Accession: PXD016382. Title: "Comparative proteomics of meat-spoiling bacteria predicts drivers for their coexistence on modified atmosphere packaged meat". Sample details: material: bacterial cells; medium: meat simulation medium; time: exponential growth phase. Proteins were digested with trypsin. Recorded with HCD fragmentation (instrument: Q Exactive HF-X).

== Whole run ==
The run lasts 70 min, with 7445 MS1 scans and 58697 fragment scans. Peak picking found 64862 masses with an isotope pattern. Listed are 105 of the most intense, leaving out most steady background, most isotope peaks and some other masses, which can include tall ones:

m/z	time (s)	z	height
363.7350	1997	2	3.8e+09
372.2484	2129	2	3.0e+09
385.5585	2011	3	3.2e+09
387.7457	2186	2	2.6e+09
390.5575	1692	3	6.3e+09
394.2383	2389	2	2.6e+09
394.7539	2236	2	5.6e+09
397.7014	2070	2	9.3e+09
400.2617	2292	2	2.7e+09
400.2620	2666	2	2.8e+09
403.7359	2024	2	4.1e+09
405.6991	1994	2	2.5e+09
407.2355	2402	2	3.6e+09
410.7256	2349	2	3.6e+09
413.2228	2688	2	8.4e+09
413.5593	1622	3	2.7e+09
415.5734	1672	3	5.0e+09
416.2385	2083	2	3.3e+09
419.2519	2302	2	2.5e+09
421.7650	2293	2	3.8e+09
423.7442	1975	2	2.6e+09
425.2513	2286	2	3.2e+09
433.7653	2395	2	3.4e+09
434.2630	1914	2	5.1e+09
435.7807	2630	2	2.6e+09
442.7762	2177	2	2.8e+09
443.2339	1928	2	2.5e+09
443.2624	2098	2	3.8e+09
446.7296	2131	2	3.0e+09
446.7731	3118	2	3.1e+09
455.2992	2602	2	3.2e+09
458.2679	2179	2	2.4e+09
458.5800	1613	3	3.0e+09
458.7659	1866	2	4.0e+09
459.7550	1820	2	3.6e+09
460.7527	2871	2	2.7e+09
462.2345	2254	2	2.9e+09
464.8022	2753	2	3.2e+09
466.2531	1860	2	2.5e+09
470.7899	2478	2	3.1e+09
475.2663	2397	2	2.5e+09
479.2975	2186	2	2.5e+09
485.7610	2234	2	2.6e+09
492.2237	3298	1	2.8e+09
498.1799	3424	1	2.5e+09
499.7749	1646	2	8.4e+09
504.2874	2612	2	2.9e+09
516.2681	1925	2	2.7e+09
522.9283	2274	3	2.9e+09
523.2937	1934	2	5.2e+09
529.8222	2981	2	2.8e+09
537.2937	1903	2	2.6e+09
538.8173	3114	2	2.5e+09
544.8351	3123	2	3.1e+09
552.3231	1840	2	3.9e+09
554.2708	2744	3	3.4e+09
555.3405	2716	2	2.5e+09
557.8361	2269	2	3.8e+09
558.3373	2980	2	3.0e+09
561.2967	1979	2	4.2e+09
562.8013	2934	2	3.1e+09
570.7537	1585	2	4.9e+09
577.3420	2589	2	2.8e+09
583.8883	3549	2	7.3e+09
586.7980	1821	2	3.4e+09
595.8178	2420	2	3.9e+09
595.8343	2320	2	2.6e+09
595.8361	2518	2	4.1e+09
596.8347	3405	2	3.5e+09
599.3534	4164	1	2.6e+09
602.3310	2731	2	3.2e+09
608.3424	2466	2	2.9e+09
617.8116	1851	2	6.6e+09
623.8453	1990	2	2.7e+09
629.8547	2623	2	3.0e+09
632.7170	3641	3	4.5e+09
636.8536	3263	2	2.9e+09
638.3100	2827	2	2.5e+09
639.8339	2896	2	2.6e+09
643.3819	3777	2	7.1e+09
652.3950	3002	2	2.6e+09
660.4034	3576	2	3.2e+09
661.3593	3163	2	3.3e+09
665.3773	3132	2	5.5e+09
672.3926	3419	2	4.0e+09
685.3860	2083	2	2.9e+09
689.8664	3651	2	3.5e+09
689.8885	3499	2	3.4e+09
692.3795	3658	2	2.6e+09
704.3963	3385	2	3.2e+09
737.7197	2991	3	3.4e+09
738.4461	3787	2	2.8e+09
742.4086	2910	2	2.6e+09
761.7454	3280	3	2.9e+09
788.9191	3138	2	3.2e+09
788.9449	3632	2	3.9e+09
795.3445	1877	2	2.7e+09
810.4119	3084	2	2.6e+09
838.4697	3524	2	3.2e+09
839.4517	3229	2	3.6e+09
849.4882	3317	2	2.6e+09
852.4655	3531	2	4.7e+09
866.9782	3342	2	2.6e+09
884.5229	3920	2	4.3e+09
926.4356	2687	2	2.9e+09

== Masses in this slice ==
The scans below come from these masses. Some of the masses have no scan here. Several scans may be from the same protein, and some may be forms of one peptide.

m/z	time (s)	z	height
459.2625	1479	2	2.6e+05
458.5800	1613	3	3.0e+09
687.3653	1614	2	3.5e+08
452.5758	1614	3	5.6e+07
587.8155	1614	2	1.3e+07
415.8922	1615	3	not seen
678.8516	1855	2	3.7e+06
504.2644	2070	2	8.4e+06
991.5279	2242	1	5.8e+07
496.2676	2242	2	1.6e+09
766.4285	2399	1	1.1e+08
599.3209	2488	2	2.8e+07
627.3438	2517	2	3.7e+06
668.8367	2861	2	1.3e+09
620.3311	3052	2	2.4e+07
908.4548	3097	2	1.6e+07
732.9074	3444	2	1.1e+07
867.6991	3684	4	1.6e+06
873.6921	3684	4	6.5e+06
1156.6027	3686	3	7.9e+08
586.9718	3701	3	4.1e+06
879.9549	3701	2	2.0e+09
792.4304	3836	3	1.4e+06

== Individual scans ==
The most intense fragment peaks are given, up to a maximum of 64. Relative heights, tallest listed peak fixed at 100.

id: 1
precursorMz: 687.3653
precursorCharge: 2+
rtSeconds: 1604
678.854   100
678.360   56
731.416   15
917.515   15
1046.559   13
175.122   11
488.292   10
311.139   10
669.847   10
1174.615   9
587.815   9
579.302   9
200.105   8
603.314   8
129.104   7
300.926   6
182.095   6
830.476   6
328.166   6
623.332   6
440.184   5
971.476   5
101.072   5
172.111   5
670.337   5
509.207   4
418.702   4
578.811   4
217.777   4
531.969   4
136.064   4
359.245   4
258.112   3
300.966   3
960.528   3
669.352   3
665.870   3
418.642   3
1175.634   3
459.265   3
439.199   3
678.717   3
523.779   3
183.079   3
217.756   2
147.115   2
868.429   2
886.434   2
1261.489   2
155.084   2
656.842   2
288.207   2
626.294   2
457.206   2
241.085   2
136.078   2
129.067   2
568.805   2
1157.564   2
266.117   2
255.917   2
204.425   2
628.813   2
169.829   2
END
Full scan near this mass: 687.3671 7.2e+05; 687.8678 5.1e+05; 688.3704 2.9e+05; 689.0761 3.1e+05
Assignments: [(175.122, "y(1)"), (288.207, "y(2)"), (359.245, "y(3)"), (488.292, "y(4)"), (603.314, "y(5)"), (731.416, "y(6)"), (830.476, "y(7)"), (917.515, "y(8)"), (459.265, "y(8)^2"), (1046.559, "y(9)"), (523.779, "y(9)^2"), (1174.615, "y(10)"), (587.815, "y(10)^2"), (623.332, "y(11)^2"), (200.105, "b(2)"), (328.166, "b(3)"), (457.206, "b(4)"), (886.434, "b(8)"), (578.811, "y(10)-H2O^2"), (579.302, "y(10)-NH3^2"), (182.095, "b(2)-H2O"), (183.079, "b(2)-NH3"), (311.139, "b(3)-NH3"), (439.199, "b(4)-H2O"), (440.184, "b(4)-NH3"), (626.294, "b(6)-NH3"), (868.429, "b(8)-H2O"), (101.072, "a(1)"), (172.111, "a(2)"), (678.360, "prec-H2O^2"), (678.854, "prec-NH3^2"), (258.112, "internal QE")]
Putative peptide: QAQESVKDEAIR - near certain

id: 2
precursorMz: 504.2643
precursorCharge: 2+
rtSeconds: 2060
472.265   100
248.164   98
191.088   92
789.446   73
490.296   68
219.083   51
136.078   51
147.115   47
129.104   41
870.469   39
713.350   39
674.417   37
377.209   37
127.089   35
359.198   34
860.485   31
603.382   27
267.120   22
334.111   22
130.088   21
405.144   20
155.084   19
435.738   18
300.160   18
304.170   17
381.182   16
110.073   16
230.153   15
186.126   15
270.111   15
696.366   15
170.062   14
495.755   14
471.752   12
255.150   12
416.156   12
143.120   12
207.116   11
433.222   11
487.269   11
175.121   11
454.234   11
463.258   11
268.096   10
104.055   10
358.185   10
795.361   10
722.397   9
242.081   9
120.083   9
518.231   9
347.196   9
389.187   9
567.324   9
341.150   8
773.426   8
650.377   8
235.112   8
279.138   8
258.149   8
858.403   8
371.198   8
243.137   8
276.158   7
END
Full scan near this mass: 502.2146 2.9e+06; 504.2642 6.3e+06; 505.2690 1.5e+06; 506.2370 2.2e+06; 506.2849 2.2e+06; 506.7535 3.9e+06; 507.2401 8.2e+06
Assignments: [(147.115, "y(1)"), (248.164, "y(2)"), (377.209, "y(3)"), (490.296, "y(4)"), (603.382, "y(5)"), (674.417, "y(6)"), (789.446, "y(7)"), (860.485, "y(8)"), (219.083, "b(2)"), (334.111, "b(3)"), (518.231, "b(5)"), (129.104, "y(1)-H2O"), (130.088, "y(1)-NH3"), (230.153, "y(2)-H2O"), (359.198, "y(3)-H2O"), (155.084, "b(2)-CH4SO"), (270.111, "b(3)-CH4SO"), (341.150, "b(4)-CH4SO"), (454.234, "b(5)-CH4SO"), (567.324, "b(6)-CH4SO"), (696.366, "b(7)-CH4SO"), (191.088, "a(2)"), (472.265, "prec-CH4SO^2"), (495.755, "prec-NH3^2"), (243.137, "internal IE"), (300.160, "internal DAI"), (371.198, "internal ADAI"), (104.055, "imm M")]
Putative peptide: M(+15.99)ADAIIETK - near certain

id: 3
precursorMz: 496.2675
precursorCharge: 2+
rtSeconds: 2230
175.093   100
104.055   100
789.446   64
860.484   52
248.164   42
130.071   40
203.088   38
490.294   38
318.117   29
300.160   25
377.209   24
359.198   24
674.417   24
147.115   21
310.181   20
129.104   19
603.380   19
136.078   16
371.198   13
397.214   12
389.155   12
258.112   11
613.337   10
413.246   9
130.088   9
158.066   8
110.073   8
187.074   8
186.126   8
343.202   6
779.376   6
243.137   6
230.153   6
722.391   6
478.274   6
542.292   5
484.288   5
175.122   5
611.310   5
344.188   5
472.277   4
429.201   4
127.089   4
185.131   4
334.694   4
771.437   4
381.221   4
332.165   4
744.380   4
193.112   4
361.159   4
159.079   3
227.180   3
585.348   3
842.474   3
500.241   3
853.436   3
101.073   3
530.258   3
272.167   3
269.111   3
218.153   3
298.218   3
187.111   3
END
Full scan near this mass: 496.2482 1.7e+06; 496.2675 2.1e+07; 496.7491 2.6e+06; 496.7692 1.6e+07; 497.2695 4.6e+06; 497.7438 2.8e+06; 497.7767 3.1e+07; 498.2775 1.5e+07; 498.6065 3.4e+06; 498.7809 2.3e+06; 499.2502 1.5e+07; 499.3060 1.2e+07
Relative to scan 2, this peptide measures about 15.99 Da lighter. The peaks in common include that scan's y(1), y(2), y(3), y(4), y(5), y(6), y(7) and y(8). Moved by the same mass: that scan's b(2) to 203.088, b(3) to 318.117.
Assignments: [(147.115, "y(1)"), (248.164, "y(2)"), (377.209, "y(3)"), (490.294, "y(4)"), (603.380, "y(5)"), (674.417, "y(6)"), (789.446, "y(7)"), (860.484, "y(8)"), (203.088, "b(2)"), (318.117, "b(3)"), (389.155, "b(4)"), (129.104, "y(1)-H2O"), (130.088, "y(1)-NH3"), (230.153, "y(2)-H2O"), (359.198, "y(3)-H2O"), (771.437, "y(7)-H2O"), (842.474, "y(8)-H2O"), (175.093, "a(2)"), (361.159, "a(4)"), (159.079, "internal AD-CO"), (185.131, "internal AI"), (187.074, "internal AD"), (227.180, "internal II"), (243.137, "internal IE"), (258.112, "internal ADA"), (298.218, "internal AII"), (300.160, "internal DAI"), (344.188, "internal IET"), (371.198, "internal ADAI"), (413.246, "internal DAII"), (104.055, "imm M")]
Putative peptide: MADAIIETK - near certain

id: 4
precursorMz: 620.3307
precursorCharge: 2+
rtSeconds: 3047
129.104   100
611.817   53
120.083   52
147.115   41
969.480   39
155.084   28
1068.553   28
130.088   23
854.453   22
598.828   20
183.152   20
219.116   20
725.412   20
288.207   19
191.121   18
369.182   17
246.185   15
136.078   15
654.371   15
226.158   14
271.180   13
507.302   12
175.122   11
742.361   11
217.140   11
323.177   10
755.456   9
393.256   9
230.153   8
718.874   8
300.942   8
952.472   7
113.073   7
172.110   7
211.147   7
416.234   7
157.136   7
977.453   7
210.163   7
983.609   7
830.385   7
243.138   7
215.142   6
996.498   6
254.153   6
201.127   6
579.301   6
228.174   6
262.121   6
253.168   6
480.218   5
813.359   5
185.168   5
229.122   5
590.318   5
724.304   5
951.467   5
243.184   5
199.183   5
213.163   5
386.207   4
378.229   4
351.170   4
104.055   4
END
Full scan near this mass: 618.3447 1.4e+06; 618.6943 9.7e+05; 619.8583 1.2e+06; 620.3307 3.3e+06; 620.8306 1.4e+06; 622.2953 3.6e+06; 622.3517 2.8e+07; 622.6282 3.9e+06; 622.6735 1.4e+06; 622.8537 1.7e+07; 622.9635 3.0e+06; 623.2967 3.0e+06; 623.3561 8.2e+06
Assignments: [(147.115, "y(1)"), (246.185, "y(2)"), (393.256, "y(3)"), (507.302, "y(4)"), (654.371, "y(5)"), (725.412, "y(6)"), (854.453, "y(7)"), (969.480, "y(8)"), (1068.553, "y(9)"), (172.110, "b(1)"), (271.180, "b(2)"), (386.207, "b(3)"), (129.104, "y(1)-H2O"), (130.088, "y(1)-NH3"), (228.174, "y(2)-H2O"), (951.467, "y(8)-H2O"), (253.168, "b(2)-H2O"), (254.153, "b(2)-NH3"), (369.182, "b(3)-NH3"), (830.385, "b(7)-NH3"), (977.453, "b(8)-NH3"), (243.184, "a(2)"), (611.817, "prec-NH3^2"), (191.121, "internal AF-CO"), (219.116, "internal AF"), (262.121, "internal FN"), (120.083, "imm F")]
Putative peptide: (+43.01)-KVDEAFNFVK - very likely

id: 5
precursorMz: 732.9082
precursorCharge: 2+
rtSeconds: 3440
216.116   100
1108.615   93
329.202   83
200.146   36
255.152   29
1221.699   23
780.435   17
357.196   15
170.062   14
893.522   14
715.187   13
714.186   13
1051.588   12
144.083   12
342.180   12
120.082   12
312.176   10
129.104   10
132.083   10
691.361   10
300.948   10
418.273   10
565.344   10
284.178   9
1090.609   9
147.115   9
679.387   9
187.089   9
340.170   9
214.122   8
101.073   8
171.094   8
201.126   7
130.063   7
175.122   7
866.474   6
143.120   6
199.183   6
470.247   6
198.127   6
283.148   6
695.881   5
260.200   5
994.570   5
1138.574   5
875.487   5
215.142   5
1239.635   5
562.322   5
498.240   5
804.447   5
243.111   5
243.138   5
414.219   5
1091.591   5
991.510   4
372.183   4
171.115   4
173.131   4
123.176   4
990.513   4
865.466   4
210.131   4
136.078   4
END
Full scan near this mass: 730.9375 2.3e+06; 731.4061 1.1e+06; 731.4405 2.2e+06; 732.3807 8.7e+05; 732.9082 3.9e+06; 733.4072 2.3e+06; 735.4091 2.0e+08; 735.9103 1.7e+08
Assignments: [(147.115, "y(1)"), (260.200, "y(2)"), (418.273, "y(4)"), (565.344, "y(5)"), (679.387, "y(6)"), (780.435, "y(7)"), (893.522, "y(8)"), (994.570, "y(9)"), (1051.588, "y(10)"), (1108.615, "y(11)"), (1221.699, "y(12)"), (357.196, "b(2)"), (414.219, "b(3)"), (129.104, "y(1)-H2O"), (1090.609, "y(11)-H2O"), (1091.591, "y(11)-NH3"), (216.116, "a(1)"), (329.202, "a(2)"), (143.120, "internal LG-CO"), (171.115, "internal LG"), (215.142, "internal TL"), (120.082, "imm F")]
Putative peptide: (+57.02)-WLGGTLTNFGTIK - long shot

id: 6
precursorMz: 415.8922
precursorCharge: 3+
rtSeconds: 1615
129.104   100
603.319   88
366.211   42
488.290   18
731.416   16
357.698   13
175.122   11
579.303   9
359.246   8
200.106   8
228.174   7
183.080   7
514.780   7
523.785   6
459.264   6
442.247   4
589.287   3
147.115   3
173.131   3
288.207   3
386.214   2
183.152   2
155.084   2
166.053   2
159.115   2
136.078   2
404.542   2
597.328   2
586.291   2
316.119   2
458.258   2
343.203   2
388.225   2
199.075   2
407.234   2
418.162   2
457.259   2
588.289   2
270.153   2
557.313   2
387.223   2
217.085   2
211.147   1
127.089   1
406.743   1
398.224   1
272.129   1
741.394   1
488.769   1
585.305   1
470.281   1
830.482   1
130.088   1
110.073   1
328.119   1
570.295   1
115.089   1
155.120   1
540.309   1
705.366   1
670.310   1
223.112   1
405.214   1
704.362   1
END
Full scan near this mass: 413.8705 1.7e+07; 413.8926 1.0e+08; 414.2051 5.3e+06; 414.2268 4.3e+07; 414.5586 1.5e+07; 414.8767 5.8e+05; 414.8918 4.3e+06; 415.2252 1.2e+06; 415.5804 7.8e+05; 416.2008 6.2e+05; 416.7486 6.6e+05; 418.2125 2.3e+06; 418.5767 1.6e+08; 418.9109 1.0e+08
Relative to scan 1, the neutral mass is about 128.06 Da lighter. The peaks in common include that scan's y(2), y(3), y(4), y(5), y(6), y(7), y(8)^2 and y(9)^2. Shifted by that mass: that scan's b(3) to 200.106 (b(2) here).
Assignments: [(175.122, "y(1)"), (288.207, "y(2)"), (359.246, "y(3)"), (488.290, "y(4)"), (603.319, "y(5)"), (731.416, "y(6)"), (366.211, "y(6)^2"), (830.482, "y(7)"), (459.264, "y(8)^2"), (523.785, "y(9)^2"), (200.106, "b(2)"), (470.281, "y(4)-H2O"), (585.305, "y(5)-H2O"), (586.291, "y(5)-NH3"), (357.698, "y(6)-NH3^2"), (406.743, "y(7)-H2O^2"), (407.234, "y(7)-NH3^2"), (514.780, "y(9)-H2O^2"), (579.303, "y(10)-NH3^2"), (183.080, "b(2)-NH3"), (199.075, "internal ES-H2O"), (217.085, "internal ES"), (228.174, "internal VK"), (316.119, "internal DEA"), (343.203, "internal VKD")]
Putative peptide: AQESVKDEAIR - near certain

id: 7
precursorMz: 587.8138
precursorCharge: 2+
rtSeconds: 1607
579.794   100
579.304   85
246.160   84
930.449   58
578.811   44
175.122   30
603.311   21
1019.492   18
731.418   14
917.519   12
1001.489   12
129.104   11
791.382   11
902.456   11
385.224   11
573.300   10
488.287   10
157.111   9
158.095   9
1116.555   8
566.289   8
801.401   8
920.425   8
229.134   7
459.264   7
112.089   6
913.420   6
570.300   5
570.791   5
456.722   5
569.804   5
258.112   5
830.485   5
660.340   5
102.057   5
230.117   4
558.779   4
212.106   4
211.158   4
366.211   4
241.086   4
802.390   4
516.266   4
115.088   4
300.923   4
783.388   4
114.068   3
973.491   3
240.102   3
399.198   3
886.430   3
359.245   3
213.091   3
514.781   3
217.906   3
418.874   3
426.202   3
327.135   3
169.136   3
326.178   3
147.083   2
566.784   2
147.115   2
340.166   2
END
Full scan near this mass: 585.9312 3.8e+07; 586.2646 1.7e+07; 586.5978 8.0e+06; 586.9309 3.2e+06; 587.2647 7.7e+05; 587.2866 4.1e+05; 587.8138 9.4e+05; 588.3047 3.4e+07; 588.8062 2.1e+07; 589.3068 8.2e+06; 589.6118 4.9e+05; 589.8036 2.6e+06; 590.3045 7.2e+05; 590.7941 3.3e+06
Relative to scan 6, this peptide measures about 71.04 Da lighter. The peaks in common include scan 6's y(1), y(3), y(4), y(5), y(6), y(6)^2, y(7) and y(8)^2.
Assignments: [(175.122, "y(1)"), (359.245, "y(3)"), (488.287, "y(4)"), (603.311, "y(5)"), (731.418, "y(6)"), (366.211, "y(6)^2"), (830.485, "y(7)"), (917.519, "y(8)"), (459.264, "y(8)^2"), (258.112, "b(2)"), (157.111, "y(1)-H2O"), (158.095, "y(1)-NH3"), (514.781, "y(9)-H2O^2"), (240.102, "b(2)-H2O"), (241.086, "b(2)-NH3"), (327.135, "b(3)-H2O"), (426.202, "b(4)-H2O"), (230.117, "a(2)"), (578.811, "prec-H2O^2"), (579.304, "prec-NH3^2"), (102.057, "imm E"), (112.089, "imm R-NH3")]
Putative peptide: QESVKDEAIR - near certain

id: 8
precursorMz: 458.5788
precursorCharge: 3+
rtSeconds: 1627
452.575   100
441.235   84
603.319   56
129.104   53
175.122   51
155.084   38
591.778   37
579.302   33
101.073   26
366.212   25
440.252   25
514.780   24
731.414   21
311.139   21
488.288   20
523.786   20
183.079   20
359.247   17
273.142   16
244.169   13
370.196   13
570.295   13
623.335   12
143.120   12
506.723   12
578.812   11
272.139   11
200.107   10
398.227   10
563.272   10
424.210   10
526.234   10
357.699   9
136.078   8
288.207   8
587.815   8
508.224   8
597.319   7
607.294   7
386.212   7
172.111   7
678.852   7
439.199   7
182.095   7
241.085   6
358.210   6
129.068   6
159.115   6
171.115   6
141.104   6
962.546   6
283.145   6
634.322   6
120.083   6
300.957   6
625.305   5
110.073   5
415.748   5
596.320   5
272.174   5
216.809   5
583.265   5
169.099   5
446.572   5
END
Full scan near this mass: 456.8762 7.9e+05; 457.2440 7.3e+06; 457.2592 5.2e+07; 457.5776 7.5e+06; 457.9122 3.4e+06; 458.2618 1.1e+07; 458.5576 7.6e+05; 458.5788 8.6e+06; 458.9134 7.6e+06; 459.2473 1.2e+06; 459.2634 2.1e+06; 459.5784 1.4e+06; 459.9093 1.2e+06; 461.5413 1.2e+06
The same neutral mass as scan 1, in a different charge state and at about the same time. Shared peaks include scan 1's y(2), y(3), y(4), y(5), y(6), y(9)^2, y(10)^2 and y(11)^2.
Assignments: [(175.122, "y(1)"), (288.207, "y(2)"), (359.247, "y(3)"), (488.288, "y(4)"), (603.319, "y(5)"), (731.414, "y(6)"), (366.212, "y(6)^2"), (415.748, "y(7)^2"), (523.786, "y(9)^2"), (587.815, "y(10)^2"), (623.335, "y(11)^2"), (200.107, "b(2)"), (386.212, "b(7)^2"), (357.699, "y(6)-NH3^2"), (514.780, "y(9)-H2O^2"), (578.812, "y(10)-H2O^2"), (579.302, "y(10)-NH3^2"), (182.095, "b(2)-H2O"), (183.079, "b(2)-NH3"), (311.139, "b(3)-NH3"), (439.199, "b(4)-H2O"), (526.234, "b(5)-H2O"), (625.305, "b(6)-H2O"), (101.073, "a(1)"), (172.111, "a(2)"), (452.575, "prec-H2O^3")]
Putative peptide: QAQESVKDEAIR - near certain

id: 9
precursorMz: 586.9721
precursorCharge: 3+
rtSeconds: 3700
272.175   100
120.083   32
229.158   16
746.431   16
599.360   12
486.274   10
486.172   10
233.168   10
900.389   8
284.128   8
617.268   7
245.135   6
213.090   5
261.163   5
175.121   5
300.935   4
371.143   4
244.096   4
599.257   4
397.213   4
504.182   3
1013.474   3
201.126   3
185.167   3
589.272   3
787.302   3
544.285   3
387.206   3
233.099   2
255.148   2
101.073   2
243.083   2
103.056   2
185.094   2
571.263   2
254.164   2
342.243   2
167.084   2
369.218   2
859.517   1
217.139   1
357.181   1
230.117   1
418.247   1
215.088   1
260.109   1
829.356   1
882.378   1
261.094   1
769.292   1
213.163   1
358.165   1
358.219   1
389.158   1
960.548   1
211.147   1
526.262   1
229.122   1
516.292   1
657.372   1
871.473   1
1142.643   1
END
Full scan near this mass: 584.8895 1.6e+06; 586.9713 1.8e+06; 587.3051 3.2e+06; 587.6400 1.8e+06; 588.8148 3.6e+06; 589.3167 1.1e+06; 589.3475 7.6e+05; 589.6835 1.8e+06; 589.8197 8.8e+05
Assignments: [(175.121, "y(1)"), (272.175, "y(2)"), (387.206, "y(3)"), (486.274, "y(4)"), (599.360, "y(5)"), (746.431, "y(6)"), (859.517, "y(7)"), (1142.643, "y(10)"), (261.094, "b(2)"), (389.158, "b(3)"), (504.182, "b(4)"), (617.268, "b(5)"), (829.356, "b(7)"), (900.389, "b(8)"), (1013.474, "b(9)"), (254.164, "y(2)-H2O"), (255.148, "y(2)-NH3"), (243.083, "b(2)-H2O"), (371.143, "b(3)-H2O"), (486.172, "b(4)-H2O"), (599.257, "b(5)-H2O"), (882.378, "b(8)-H2O"), (233.099, "a(2)"), (589.272, "a(5)"), (185.094, "internal PD-CO"), (185.167, "internal IV-CO"), (201.126, "internal DI-CO"), (211.147, "internal IP"), (213.090, "internal PD"), (213.163, "internal IV"), (229.122, "internal DI"), (233.168, "internal LF-CO"), (244.096, "internal QD"), (260.109, "internal MQ"), (261.163, "internal LF"), (284.128, "internal PDA"), (357.181, "internal QDI"), (397.213, "internal IPDA"), (544.285, "internal PDALF"), (657.372, "internal PDALFI"), (101.073, "imm Q"), (120.083, "imm F")]
Putative peptide: EMQDIPDALFIVDPR - near certain

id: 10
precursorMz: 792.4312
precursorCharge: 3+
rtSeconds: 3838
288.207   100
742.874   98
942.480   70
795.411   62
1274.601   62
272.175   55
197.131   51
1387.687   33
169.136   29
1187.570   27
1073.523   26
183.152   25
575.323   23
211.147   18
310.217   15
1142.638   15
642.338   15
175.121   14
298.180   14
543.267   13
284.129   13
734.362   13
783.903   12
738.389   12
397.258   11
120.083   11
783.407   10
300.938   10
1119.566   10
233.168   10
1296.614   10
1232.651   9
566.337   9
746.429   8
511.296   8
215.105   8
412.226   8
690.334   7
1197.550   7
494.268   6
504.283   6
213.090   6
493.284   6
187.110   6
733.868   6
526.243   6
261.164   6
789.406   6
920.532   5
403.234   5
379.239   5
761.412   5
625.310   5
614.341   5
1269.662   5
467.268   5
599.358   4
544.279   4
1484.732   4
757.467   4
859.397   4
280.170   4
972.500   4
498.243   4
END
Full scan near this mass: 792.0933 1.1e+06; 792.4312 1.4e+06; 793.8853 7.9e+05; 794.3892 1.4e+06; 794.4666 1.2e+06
Assignments: [(175.121, "y(1)"), (272.175, "y(2)"), (599.358, "y(5)"), (746.429, "y(6)"), (1142.638, "y(10)"), (261.164, "b(2)"), (1119.566, "b(10)"), (1232.651, "b(11)"), (233.168, "a(2)"), (120.083, "imm F")]
Putative peptide: FLGGIKEMQDIPDALFIVDPR via the M+1 peak - very likely

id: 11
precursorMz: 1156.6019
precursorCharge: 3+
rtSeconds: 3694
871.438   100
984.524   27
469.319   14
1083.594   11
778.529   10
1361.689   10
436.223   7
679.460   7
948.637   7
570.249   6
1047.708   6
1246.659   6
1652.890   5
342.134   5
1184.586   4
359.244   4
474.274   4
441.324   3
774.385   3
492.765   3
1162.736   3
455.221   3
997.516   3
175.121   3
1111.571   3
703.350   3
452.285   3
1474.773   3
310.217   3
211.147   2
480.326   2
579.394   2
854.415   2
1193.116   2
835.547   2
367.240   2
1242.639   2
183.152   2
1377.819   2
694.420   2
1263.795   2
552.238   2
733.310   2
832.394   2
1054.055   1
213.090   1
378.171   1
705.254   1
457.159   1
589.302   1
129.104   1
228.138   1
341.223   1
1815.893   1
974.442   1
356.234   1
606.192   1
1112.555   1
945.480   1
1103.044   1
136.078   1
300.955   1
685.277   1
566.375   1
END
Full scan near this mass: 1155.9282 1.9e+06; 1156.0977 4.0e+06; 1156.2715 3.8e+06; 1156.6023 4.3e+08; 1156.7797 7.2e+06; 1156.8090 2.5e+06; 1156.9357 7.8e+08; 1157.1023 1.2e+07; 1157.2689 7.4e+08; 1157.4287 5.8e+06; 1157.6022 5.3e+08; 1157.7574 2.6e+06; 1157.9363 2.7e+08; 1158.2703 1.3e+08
Assignments: [(175.121, "y(1)"), (359.244, "y(3)"), (474.274, "y(4)"), (589.302, "y(5)"), (703.350, "y(6)"), (774.385, "y(7)"), (871.438, "y(8)"), (436.223, "y(8)^2"), (984.524, "y(9)"), (492.765, "y(9)^2"), (1083.594, "y(10)"), (1246.659, "y(11)"), (1361.689, "y(12)"), (1474.773, "y(13)"), (1815.893, "y(16)"), (356.234, "b(3)"), (469.319, "b(4)"), (566.375, "b(5)"), (679.460, "b(6)"), (778.529, "b(7)"), (835.547, "b(8)"), (948.637, "b(9)"), (1047.708, "b(10)"), (1162.736, "b(11)"), (1263.795, "b(12)"), (1377.819, "b(13)"), (1652.890, "b(15)"), (997.516, "b(18)^2"), (1054.055, "b(19)^2"), (1111.571, "b(20)^2"), (1242.639, "b(22)^2"), (854.415, "y(8)-NH3"), (1184.586, "b(21)-NH3^2"), (441.324, "a(4)"), (183.152, "internal IP-CO"), (211.147, "internal IP"), (213.090, "internal DP"), (228.138, "internal LN"), (310.217, "internal PIV"), (341.223, "internal LNI"), (342.134, "internal PDE"), (367.240, "internal PIVG"), (378.171, "internal DYV"), (455.221, "internal PDEI"), (457.159, "internal DPDE"), (480.326, "internal PIVGI"), (570.249, "internal PDEID"), (579.394, "internal PIVGIV"), (733.310, "internal PDEIDY"), (136.078, "imm Y")]
Putative peptide: KLNIPIVGIVDTNC(+57.02)DPDEIDYVIPANDDAIR - near certain

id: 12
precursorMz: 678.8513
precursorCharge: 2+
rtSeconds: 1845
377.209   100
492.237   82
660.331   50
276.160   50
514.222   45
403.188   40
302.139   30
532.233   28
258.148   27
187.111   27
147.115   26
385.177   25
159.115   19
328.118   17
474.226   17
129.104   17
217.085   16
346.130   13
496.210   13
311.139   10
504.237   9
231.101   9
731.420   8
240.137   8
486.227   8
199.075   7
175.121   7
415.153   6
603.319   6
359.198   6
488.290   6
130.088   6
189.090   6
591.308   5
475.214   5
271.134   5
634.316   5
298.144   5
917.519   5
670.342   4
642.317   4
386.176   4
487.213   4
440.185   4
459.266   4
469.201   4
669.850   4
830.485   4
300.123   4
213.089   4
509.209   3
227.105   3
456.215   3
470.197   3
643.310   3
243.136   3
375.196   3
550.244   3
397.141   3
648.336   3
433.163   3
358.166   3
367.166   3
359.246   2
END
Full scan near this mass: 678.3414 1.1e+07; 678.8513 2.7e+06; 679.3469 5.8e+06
Relative to scan 8, this peptide measures about 17.03 Da lighter. The peaks in common include that scan's y(1), y(3), y(4), y(5) and y(6).
Assignments: [(175.121, "y(1)"), (359.246, "y(3)"), (488.290, "y(4)"), (603.319, "y(5)"), (731.420, "y(6)"), (830.485, "y(7)"), (917.519, "y(8)"), (459.266, "y(8)^2"), (311.139, "b(3)"), (440.185, "b(4)"), (509.209, "b(5)-H2O"), (669.850, "prec-H2O^2"), (670.342, "prec-NH3^2")]
Putative peptide: (-17.03)-QAQESVKDEAIR - very likely

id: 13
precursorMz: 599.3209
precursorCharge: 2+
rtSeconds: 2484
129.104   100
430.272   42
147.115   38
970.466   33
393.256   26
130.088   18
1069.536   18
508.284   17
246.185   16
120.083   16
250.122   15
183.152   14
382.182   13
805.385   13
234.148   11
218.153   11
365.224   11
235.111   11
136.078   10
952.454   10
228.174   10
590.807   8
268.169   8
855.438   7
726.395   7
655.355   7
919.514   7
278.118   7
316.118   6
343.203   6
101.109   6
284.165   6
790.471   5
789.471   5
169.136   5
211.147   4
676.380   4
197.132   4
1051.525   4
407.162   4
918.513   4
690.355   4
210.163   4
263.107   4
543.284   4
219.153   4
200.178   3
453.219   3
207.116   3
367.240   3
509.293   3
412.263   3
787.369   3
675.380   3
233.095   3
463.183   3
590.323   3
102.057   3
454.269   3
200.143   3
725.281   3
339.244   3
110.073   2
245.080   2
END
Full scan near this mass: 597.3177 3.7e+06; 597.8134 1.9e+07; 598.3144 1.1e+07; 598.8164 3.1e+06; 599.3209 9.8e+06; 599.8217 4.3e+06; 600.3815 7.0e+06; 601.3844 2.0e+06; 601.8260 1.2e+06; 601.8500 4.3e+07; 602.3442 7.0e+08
Relative to scan 4, this peptide measures about 42.02 Da lighter. The peaks in common include scan 4's y(1), y(2) and y(3).
Assignments: [(147.115, "y(1)"), (246.185, "y(2)"), (393.256, "y(3)"), (508.284, "y(4)"), (655.355, "y(5)"), (726.395, "y(6)"), (855.438, "y(7)"), (970.466, "y(8)"), (1069.536, "y(9)"), (228.174, "b(2)"), (343.203, "b(3)"), (543.284, "b(5)"), (690.355, "b(6)"), (805.385, "b(7)"), (952.454, "b(8)"), (1051.525, "b(9)"), (129.104, "y(1)-H2O"), (130.088, "y(1)-NH3"), (210.163, "b(2)-H2O"), (211.147, "b(2)-NH3"), (787.369, "b(7)-H2O"), (101.109, "a(1)"), (200.178, "a(2)"), (590.807, "prec-NH3^2"), (235.111, "internal FN(+0.98)-CO"), (245.080, "internal DE"), (263.107, "internal FN(+0.98)"), (316.118, "internal DEA"), (102.057, "imm E"), (120.083, "imm F")]
Putative peptide: KVDEAFN(+0.98)FVK - near certain

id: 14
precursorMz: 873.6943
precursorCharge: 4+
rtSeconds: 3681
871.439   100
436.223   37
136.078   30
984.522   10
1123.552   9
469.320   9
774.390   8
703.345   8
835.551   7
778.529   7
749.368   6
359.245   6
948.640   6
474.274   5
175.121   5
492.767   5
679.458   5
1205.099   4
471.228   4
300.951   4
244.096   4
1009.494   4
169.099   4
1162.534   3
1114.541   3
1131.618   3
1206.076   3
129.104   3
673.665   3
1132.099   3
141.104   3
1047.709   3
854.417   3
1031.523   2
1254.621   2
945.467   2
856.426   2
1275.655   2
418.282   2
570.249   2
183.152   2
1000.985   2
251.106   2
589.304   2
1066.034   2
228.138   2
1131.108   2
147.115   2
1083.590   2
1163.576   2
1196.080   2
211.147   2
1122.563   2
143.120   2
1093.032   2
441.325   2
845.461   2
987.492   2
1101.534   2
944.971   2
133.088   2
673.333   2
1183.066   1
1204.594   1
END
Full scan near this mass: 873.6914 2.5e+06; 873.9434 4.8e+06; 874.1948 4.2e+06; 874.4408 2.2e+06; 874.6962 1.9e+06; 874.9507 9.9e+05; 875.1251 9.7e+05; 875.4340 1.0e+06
Compared with scan 11, the neutral mass is about 23.96 Da heavier. The peaks in common include scan 11's y(5), y(6), y(7), y(8), y(8)^2, y(9), y(9)^2 and y(10). Moved by the same mass, divided by the ion's charge: that scan's b(18)^2 to 1009.494, b(19)^2 to 1066.034, b(20)^2 to 1123.552, b(22)^2 to 1254.621.
Assignments: [(175.121, "y(1)"), (359.245, "y(3)"), (474.274, "y(4)"), (589.304, "y(5)"), (703.345, "y(6)"), (774.390, "y(7)"), (871.439, "y(8)"), (436.223, "y(8)^2"), (984.522, "y(9)"), (492.767, "y(9)^2"), (1083.590, "y(10)"), (469.320, "b(4)"), (679.458, "b(6)"), (778.529, "b(7)"), (835.551, "b(8)"), (418.282, "b(8)^2"), (948.640, "b(9)"), (1047.709, "b(10)"), (944.971, "b(17)^2"), (1009.494, "b(18)^2"), (1066.034, "b(19)^2"), (1123.552, "b(20)^2"), (1254.621, "b(22)^2"), (854.417, "y(8)-NH3"), (1000.985, "b(18)-NH3^2"), (1114.541, "b(20)-H2O^2"), (1196.080, "b(21)-H2O^2"), (441.325, "a(4)"), (141.104, "internal PA-CO"), (169.099, "internal PA"), (183.152, "internal IP-CO"), (211.147, "internal IP"), (228.138, "internal LN"), (570.249, "internal PDEID"), (136.078, "imm Y"), (945.467, "b(17)^2 13C")]
Putative peptide: KLNIPIVGIVDTNC(+57.02)DPDEIDYVIPANDDAIR and an aluminium ion in place of three protons (+23.958 Da), position not fixed by the fragments - very likely

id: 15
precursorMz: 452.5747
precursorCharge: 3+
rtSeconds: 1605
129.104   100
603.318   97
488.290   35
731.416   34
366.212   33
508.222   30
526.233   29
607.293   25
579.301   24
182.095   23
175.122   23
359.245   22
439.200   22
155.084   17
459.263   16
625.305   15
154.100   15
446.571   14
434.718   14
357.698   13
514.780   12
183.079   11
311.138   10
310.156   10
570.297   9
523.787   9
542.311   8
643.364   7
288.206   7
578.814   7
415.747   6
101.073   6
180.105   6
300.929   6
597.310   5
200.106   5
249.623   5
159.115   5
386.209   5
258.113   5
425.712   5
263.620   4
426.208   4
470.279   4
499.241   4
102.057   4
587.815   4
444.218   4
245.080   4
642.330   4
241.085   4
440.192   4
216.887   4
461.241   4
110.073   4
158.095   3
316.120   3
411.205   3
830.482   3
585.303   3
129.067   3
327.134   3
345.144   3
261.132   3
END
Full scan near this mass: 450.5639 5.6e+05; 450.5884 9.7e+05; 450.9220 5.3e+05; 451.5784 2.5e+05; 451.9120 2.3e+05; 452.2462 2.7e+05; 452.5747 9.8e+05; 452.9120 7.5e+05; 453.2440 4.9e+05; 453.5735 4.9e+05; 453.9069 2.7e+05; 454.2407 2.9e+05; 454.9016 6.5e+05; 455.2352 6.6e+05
Against scan 8, the neutral mass is about 18.01 Da lighter. The peaks in common include that scan's y(1), y(2), y(3), y(4), y(5), y(6), y(6)^2 and y(7)^2. Shifted by that mass, divided by the ion's charge: that scan's y(9)^2 to 514.780, y(10)^2 to 578.814.
Assignments: [(175.122, "y(1)"), (288.206, "y(2)"), (359.245, "y(3)"), (488.290, "y(4)"), (603.318, "y(5)"), (731.416, "y(6)"), (366.212, "y(6)^2"), (830.482, "y(7)"), (415.747, "y(7)^2"), (459.263, "y(8)^2"), (514.780, "y(9)^2"), (578.814, "y(10)^2"), (386.209, "y(10)^3"), (200.106, "b(2)"), (439.200, "b(4)"), (526.233, "b(5)"), (625.305, "b(6)"), (434.718, "b(8)^2"), (499.241, "b(9)^2"), (158.095, "y(1)-NH3"), (470.279, "y(4)-H2O"), (585.303, "y(5)-H2O"), (357.698, "y(6)-NH3^2"), (570.297, "y(10)-NH3^2"), (182.095, "b(2)-H2O"), (183.079, "b(2)-NH3"), (310.156, "b(3)-H2O"), (311.138, "b(3)-NH3"), (508.222, "b(5)-H2O"), (607.293, "b(6)-H2O"), (425.712, "b(8)-H2O^2"), (426.208, "b(8)-NH3^2"), (101.073, "a(1)"), (411.205, "a(4)"), (597.310, "a(6)"), (446.571, "prec-H2O^3"), (245.080, "internal DE"), (316.120, "internal DEA"), (327.134, "internal QE(-18.01)S"), (444.218, "internal KDEA"), (102.057, "imm E")]
Putative peptide: QAQE(-18.01)SVKDEAIR - likely; or QAQES(-18.01)VKDEAIR - long shot

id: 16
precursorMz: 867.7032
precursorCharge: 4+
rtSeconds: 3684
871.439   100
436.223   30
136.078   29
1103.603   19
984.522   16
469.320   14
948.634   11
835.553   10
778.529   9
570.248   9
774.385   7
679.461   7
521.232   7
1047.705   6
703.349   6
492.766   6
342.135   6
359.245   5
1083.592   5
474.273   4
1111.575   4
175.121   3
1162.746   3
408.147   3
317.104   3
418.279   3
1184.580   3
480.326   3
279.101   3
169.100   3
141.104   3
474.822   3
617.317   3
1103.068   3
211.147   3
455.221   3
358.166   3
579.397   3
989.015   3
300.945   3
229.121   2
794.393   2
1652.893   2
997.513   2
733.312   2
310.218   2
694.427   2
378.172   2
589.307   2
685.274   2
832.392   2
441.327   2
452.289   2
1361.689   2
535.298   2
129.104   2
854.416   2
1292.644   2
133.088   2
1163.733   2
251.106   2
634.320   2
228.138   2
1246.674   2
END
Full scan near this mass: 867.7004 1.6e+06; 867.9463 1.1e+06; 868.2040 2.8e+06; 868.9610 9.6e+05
Same neutral mass as scan 11, at another charge and at about the same time. Recurring here: scan 11's y(6), y(7), y(8), y(8)^2, y(9), y(9)^2, y(10) and y(12).
Assignments: [(175.121, "y(1)"), (359.245, "y(3)"), (474.273, "y(4)"), (589.307, "y(5)"), (703.349, "y(6)"), (774.385, "y(7)"), (871.439, "y(8)"), (436.223, "y(8)^2"), (984.522, "y(9)"), (492.766, "y(9)^2"), (1083.592, "y(10)"), (1361.689, "y(12)"), (469.320, "b(4)"), (679.461, "b(6)"), (778.529, "b(7)"), (835.553, "b(8)"), (418.279, "b(8)^2"), (948.634, "b(9)"), (474.822, "b(9)^2"), (1047.705, "b(10)"), (1162.746, "b(11)"), (1652.893, "b(15)"), (997.513, "b(18)^2"), (1111.575, "b(20)^2"), (854.416, "y(8)-NH3"), (452.289, "b(4)-NH3"), (1184.580, "b(21)-NH3^2"), (441.327, "a(4)"), (141.104, "internal PA-CO"), (169.100, "internal PA"), (211.147, "internal IP"), (228.138, "internal LN"), (229.121, "internal ID"), (251.106, "internal DY-CO"), (279.101, "internal DY"), (310.218, "internal PIV"), (342.135, "internal PDE"), (358.166, "internal DEI"), (378.172, "internal DYV"), (455.221, "internal PDEI"), (480.326, "internal PIVGI"), (521.232, "internal EIDY"), (570.248, "internal PDEID"), (579.397, "internal PIVGIV"), (733.312, "internal PDEIDY"), (136.078, "imm Y")]
Putative peptide: KLNIPIVGIVDTNC(+57.02)DPDEIDYVIPANDDAIR - near certain

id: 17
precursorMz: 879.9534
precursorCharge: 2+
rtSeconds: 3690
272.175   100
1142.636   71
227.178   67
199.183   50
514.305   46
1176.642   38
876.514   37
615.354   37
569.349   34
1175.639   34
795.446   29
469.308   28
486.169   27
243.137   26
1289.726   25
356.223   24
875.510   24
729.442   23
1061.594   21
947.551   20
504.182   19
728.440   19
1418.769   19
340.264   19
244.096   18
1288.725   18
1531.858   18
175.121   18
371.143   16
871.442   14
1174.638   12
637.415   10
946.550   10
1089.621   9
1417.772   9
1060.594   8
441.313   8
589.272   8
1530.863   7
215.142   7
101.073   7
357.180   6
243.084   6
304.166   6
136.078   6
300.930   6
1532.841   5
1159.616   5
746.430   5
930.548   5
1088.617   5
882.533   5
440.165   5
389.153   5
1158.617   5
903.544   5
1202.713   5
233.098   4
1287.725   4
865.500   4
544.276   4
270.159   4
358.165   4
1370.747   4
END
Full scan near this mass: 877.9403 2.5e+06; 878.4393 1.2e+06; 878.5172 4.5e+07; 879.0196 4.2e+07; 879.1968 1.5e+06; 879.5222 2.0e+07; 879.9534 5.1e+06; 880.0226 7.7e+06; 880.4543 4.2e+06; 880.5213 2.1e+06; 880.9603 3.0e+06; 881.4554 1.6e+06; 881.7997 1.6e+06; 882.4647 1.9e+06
The same neutral mass as scan 9, at another charge and at about the same time. Shared peaks include scan 9's b(3), b(4), y(1), y(2), y(6) and y(10).
Assignments: [(175.121, "y(1)"), (272.175, "y(2)"), (746.430, "y(6)"), (930.548, "y(8)"), (1142.636, "y(10)"), (1370.747, "y(12)"), (389.153, "b(3)"), (504.182, "b(4)"), (243.084, "b(2)-H2O"), (371.143, "b(3)-H2O"), (486.169, "b(4)-H2O"), (233.098, "a(2)"), (871.442, "prec-NH3^2"), (357.180, "internal QDI"), (101.073, "imm Q")]
Putative peptide: EMQDIPDALFIVDPR - near certain
Another precursor seems to contribute: IILELNNAFITPIER/2 at m/z 878.52, with b(2) 227.178, y(2) 304.166, b(3) 340.264, b(4) 469.308, y(4) 514.305, y(5) 615.354, y(6) 728.440, y(7) 875.510, y(8) 946.550, y(9) 1060.594, y(10) 1174.638, y(11) 1287.725

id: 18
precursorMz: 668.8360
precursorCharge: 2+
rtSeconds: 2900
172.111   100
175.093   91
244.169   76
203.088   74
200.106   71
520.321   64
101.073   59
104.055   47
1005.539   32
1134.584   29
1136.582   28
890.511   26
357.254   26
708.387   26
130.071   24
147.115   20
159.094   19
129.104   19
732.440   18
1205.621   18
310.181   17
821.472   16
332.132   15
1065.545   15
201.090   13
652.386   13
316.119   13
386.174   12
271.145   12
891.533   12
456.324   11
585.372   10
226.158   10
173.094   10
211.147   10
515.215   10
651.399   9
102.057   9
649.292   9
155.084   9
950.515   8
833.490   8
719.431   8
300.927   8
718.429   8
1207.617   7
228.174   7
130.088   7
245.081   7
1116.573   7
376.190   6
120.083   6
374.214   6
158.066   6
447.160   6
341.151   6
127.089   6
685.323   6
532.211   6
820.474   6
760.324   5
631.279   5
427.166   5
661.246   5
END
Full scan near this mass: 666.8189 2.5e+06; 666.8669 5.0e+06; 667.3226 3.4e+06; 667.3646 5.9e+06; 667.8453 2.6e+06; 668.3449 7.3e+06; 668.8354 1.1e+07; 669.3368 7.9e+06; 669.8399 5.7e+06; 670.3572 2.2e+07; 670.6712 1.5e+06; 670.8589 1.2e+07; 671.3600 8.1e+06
Assignments: [(147.115, "y(1)"), (244.169, "y(2)"), (357.254, "y(3)"), (456.324, "y(4)"), (585.372, "y(5)"), (732.440, "y(6)"), (833.490, "y(7)"), (890.511, "y(8)"), (1005.539, "y(9)"), (1134.584, "y(10)"), (1205.621, "y(11)"), (203.088, "b(2)"), (332.132, "b(3)"), (447.160, "b(4)"), (129.104, "y(1)-H2O"), (130.088, "y(1)-NH3"), (226.158, "y(2)-H2O"), (1116.573, "y(10)-H2O"), (175.093, "a(2)"), (173.094, "internal AE-CO"), (201.090, "internal AE"), (211.147, "internal LP"), (245.081, "internal ED"), (316.119, "internal AED"), (376.190, "internal FEV"), (102.057, "imm E"), (104.055, "imm M"), (120.083, "imm F")]
Putative peptide: MAEDGTFEVLPK - near certain

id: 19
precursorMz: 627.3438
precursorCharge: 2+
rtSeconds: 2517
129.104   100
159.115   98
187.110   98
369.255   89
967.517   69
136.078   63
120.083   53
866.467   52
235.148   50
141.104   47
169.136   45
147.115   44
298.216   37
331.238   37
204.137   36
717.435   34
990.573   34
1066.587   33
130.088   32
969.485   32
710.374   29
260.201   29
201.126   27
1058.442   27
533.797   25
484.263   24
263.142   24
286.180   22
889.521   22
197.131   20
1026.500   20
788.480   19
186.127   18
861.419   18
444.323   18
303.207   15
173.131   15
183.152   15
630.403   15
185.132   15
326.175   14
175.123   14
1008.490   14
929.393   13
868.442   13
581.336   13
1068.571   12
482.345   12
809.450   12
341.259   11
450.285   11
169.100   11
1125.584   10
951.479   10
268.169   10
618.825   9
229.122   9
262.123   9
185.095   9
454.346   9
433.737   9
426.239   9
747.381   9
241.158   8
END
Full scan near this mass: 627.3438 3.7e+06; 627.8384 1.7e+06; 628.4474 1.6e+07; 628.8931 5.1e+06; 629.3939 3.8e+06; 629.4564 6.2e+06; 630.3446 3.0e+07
Assignments: [(147.115, "y(1)"), (969.485, "y(8)"), (747.381, "b(6)"), (861.419, "b(7)"), (1008.490, "b(8)"), (129.104, "y(1)-H2O"), (130.088, "y(1)-NH3"), (951.479, "y(8)-H2O"), (268.169, "b(2)-NH3"), (618.825, "prec-NH3^2"), (120.083, "imm F")]
Putative peptide: K(+57.02)VDEAFNFVK - long shot; or KVDEAFNFVK(+57.02) - long shot; or KVDE(+57.02)AFNFVK - long shot

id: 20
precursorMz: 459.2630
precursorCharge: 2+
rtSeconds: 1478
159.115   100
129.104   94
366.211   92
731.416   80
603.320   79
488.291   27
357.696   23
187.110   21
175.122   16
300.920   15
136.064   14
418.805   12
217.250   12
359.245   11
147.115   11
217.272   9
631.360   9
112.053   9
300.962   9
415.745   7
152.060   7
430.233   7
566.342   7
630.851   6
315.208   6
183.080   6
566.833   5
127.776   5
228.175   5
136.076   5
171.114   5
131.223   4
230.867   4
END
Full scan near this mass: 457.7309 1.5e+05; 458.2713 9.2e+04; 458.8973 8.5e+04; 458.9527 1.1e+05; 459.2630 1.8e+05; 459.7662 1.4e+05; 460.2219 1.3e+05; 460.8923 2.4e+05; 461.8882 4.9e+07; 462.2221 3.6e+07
Against scan 7, the neutral mass is about 257.10 Da lighter. Shared peaks include that scan's y(1), y(3), y(4), y(5), y(6) and y(6)^2.
Assignments: [(175.122, "y(1)"), (359.245, "y(3)"), (488.291, "y(4)"), (603.320, "y(5)"), (731.416, "y(6)"), (366.211, "y(6)^2"), (415.745, "y(7)^2"), (187.110, "b(2)"), (315.208, "b(3)"), (430.233, "b(4)"), (357.696, "y(6)-NH3^2"), (159.115, "a(2)"), (228.175, "internal VK")]
Putative peptide: SVKDEAIR - near certain

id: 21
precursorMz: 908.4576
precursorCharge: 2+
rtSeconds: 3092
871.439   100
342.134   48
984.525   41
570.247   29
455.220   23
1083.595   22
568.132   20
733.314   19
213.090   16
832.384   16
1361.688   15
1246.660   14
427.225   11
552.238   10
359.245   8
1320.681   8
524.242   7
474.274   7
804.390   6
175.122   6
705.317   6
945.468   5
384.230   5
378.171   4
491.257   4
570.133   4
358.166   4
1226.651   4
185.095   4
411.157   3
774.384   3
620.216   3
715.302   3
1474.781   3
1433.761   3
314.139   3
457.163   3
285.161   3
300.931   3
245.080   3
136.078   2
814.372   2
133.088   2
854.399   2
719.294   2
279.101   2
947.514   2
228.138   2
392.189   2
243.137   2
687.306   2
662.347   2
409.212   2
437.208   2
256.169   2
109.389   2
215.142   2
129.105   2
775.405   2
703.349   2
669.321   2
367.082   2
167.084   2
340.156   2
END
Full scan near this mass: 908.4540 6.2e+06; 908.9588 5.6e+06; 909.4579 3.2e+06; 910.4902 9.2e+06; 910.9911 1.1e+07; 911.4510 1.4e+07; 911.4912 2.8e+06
Compared with scan 16, this peptide measures about 1651.88 Da lighter. The peaks in common include that scan's y(3), y(4), y(6), y(7), y(8), y(9), y(10) and y(12).
Assignments: [(175.122, "y(1)"), (359.245, "y(3)"), (474.274, "y(4)"), (703.349, "y(6)"), (774.384, "y(7)"), (871.439, "y(8)"), (984.525, "y(9)"), (1083.595, "y(10)"), (1246.660, "y(11)"), (1361.688, "y(12)"), (1474.781, "y(13)"), (213.090, "b(2)"), (342.134, "b(3)"), (455.220, "b(4)"), (570.247, "b(5)"), (733.314, "b(6)"), (832.384, "b(7)"), (945.468, "b(8)"), (437.208, "b(4)-H2O"), (552.238, "b(5)-H2O"), (715.302, "b(6)-H2O"), (814.372, "b(7)-H2O"), (185.095, "a(2)"), (314.139, "a(3)"), (427.225, "a(4)"), (705.317, "a(6)"), (804.390, "a(7)"), (215.142, "internal EI-CO"), (243.137, "internal EI"), (245.080, "internal DE"), (279.101, "internal DY"), (340.156, "internal DEI-H2O"), (358.166, "internal DEI"), (378.171, "internal DYV"), (392.189, "internal IDY"), (491.257, "internal IDYV"), (136.078, "imm Y")]
Putative peptide: PDEIDYVIPANDDAIR - near certain

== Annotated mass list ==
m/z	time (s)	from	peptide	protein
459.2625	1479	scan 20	SVKDEAIR	rpsB
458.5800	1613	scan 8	QAQESVKDEAIR	rpsB
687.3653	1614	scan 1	QAQESVKDEAIR	rpsB
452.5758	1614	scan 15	QAQE(-18.01)SVKDEAIR (site uncertain)	rpsB
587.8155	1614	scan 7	QESVKDEAIR	rpsB
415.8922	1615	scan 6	AQESVKDEAIR	rpsB
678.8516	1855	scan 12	(-17.03)-QAQESVKDEAIR	rpsB
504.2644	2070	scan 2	M(+15.99)ADAIIETK	rpsB
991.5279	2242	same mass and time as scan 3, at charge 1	MADAIIETK	rpsB
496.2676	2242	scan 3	MADAIIETK	rpsB
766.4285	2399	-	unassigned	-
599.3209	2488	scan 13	KVDEAFN(+0.98)FVK	rpsB
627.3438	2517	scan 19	K(+57.02)VDEAFNFVK (only a guess)	rpsB, if the peptide is right
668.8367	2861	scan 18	MAEDGTFEVLPK	rpsB
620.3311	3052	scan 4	(+43.01)-KVDEAFNFVK	rpsB
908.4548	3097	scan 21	PDEIDYVIPANDDAIR	rpsB
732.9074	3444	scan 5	(+57.02)-WLGGTLTNFGTIK (only a guess)	rpsB, if the peptide is right
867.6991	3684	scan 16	KLNIPIVGIVDTNC(+57.02)DPDEIDYVIPANDDAIR	rpsB
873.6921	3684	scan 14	KLNIPIVGIVDTNC(+57.02)DPDEIDYVIPANDDAIR and an aluminium ion in place of three protons (+23.958 Da), position not fixed by the fragments	rpsB
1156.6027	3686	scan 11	KLNIPIVGIVDTNC(+57.02)DPDEIDYVIPANDDAIR	rpsB
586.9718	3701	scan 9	EMQDIPDALFIVDPR	rpsB
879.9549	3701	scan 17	EMQDIPDALFIVDPR	rpsB
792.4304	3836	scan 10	FLGGIKEMQDIPDALFIVDPR via the M+1 peak	rpsB

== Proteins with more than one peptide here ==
- Scans 1, 2, 3, 4, 6, 7, 8, 9, 10, 11, 12, 13, 14, 15, 16, 17, 18, 20 and 21: 11 peptides of Small ribosomal subunit protein uS2 (rpsB, A0A1D2K665). These scans cover residues 49-58, 75-86, 120-131, 147-167, 178-208 and 217-225 of its 243 residues. Scans 5 and 19 may belong here too.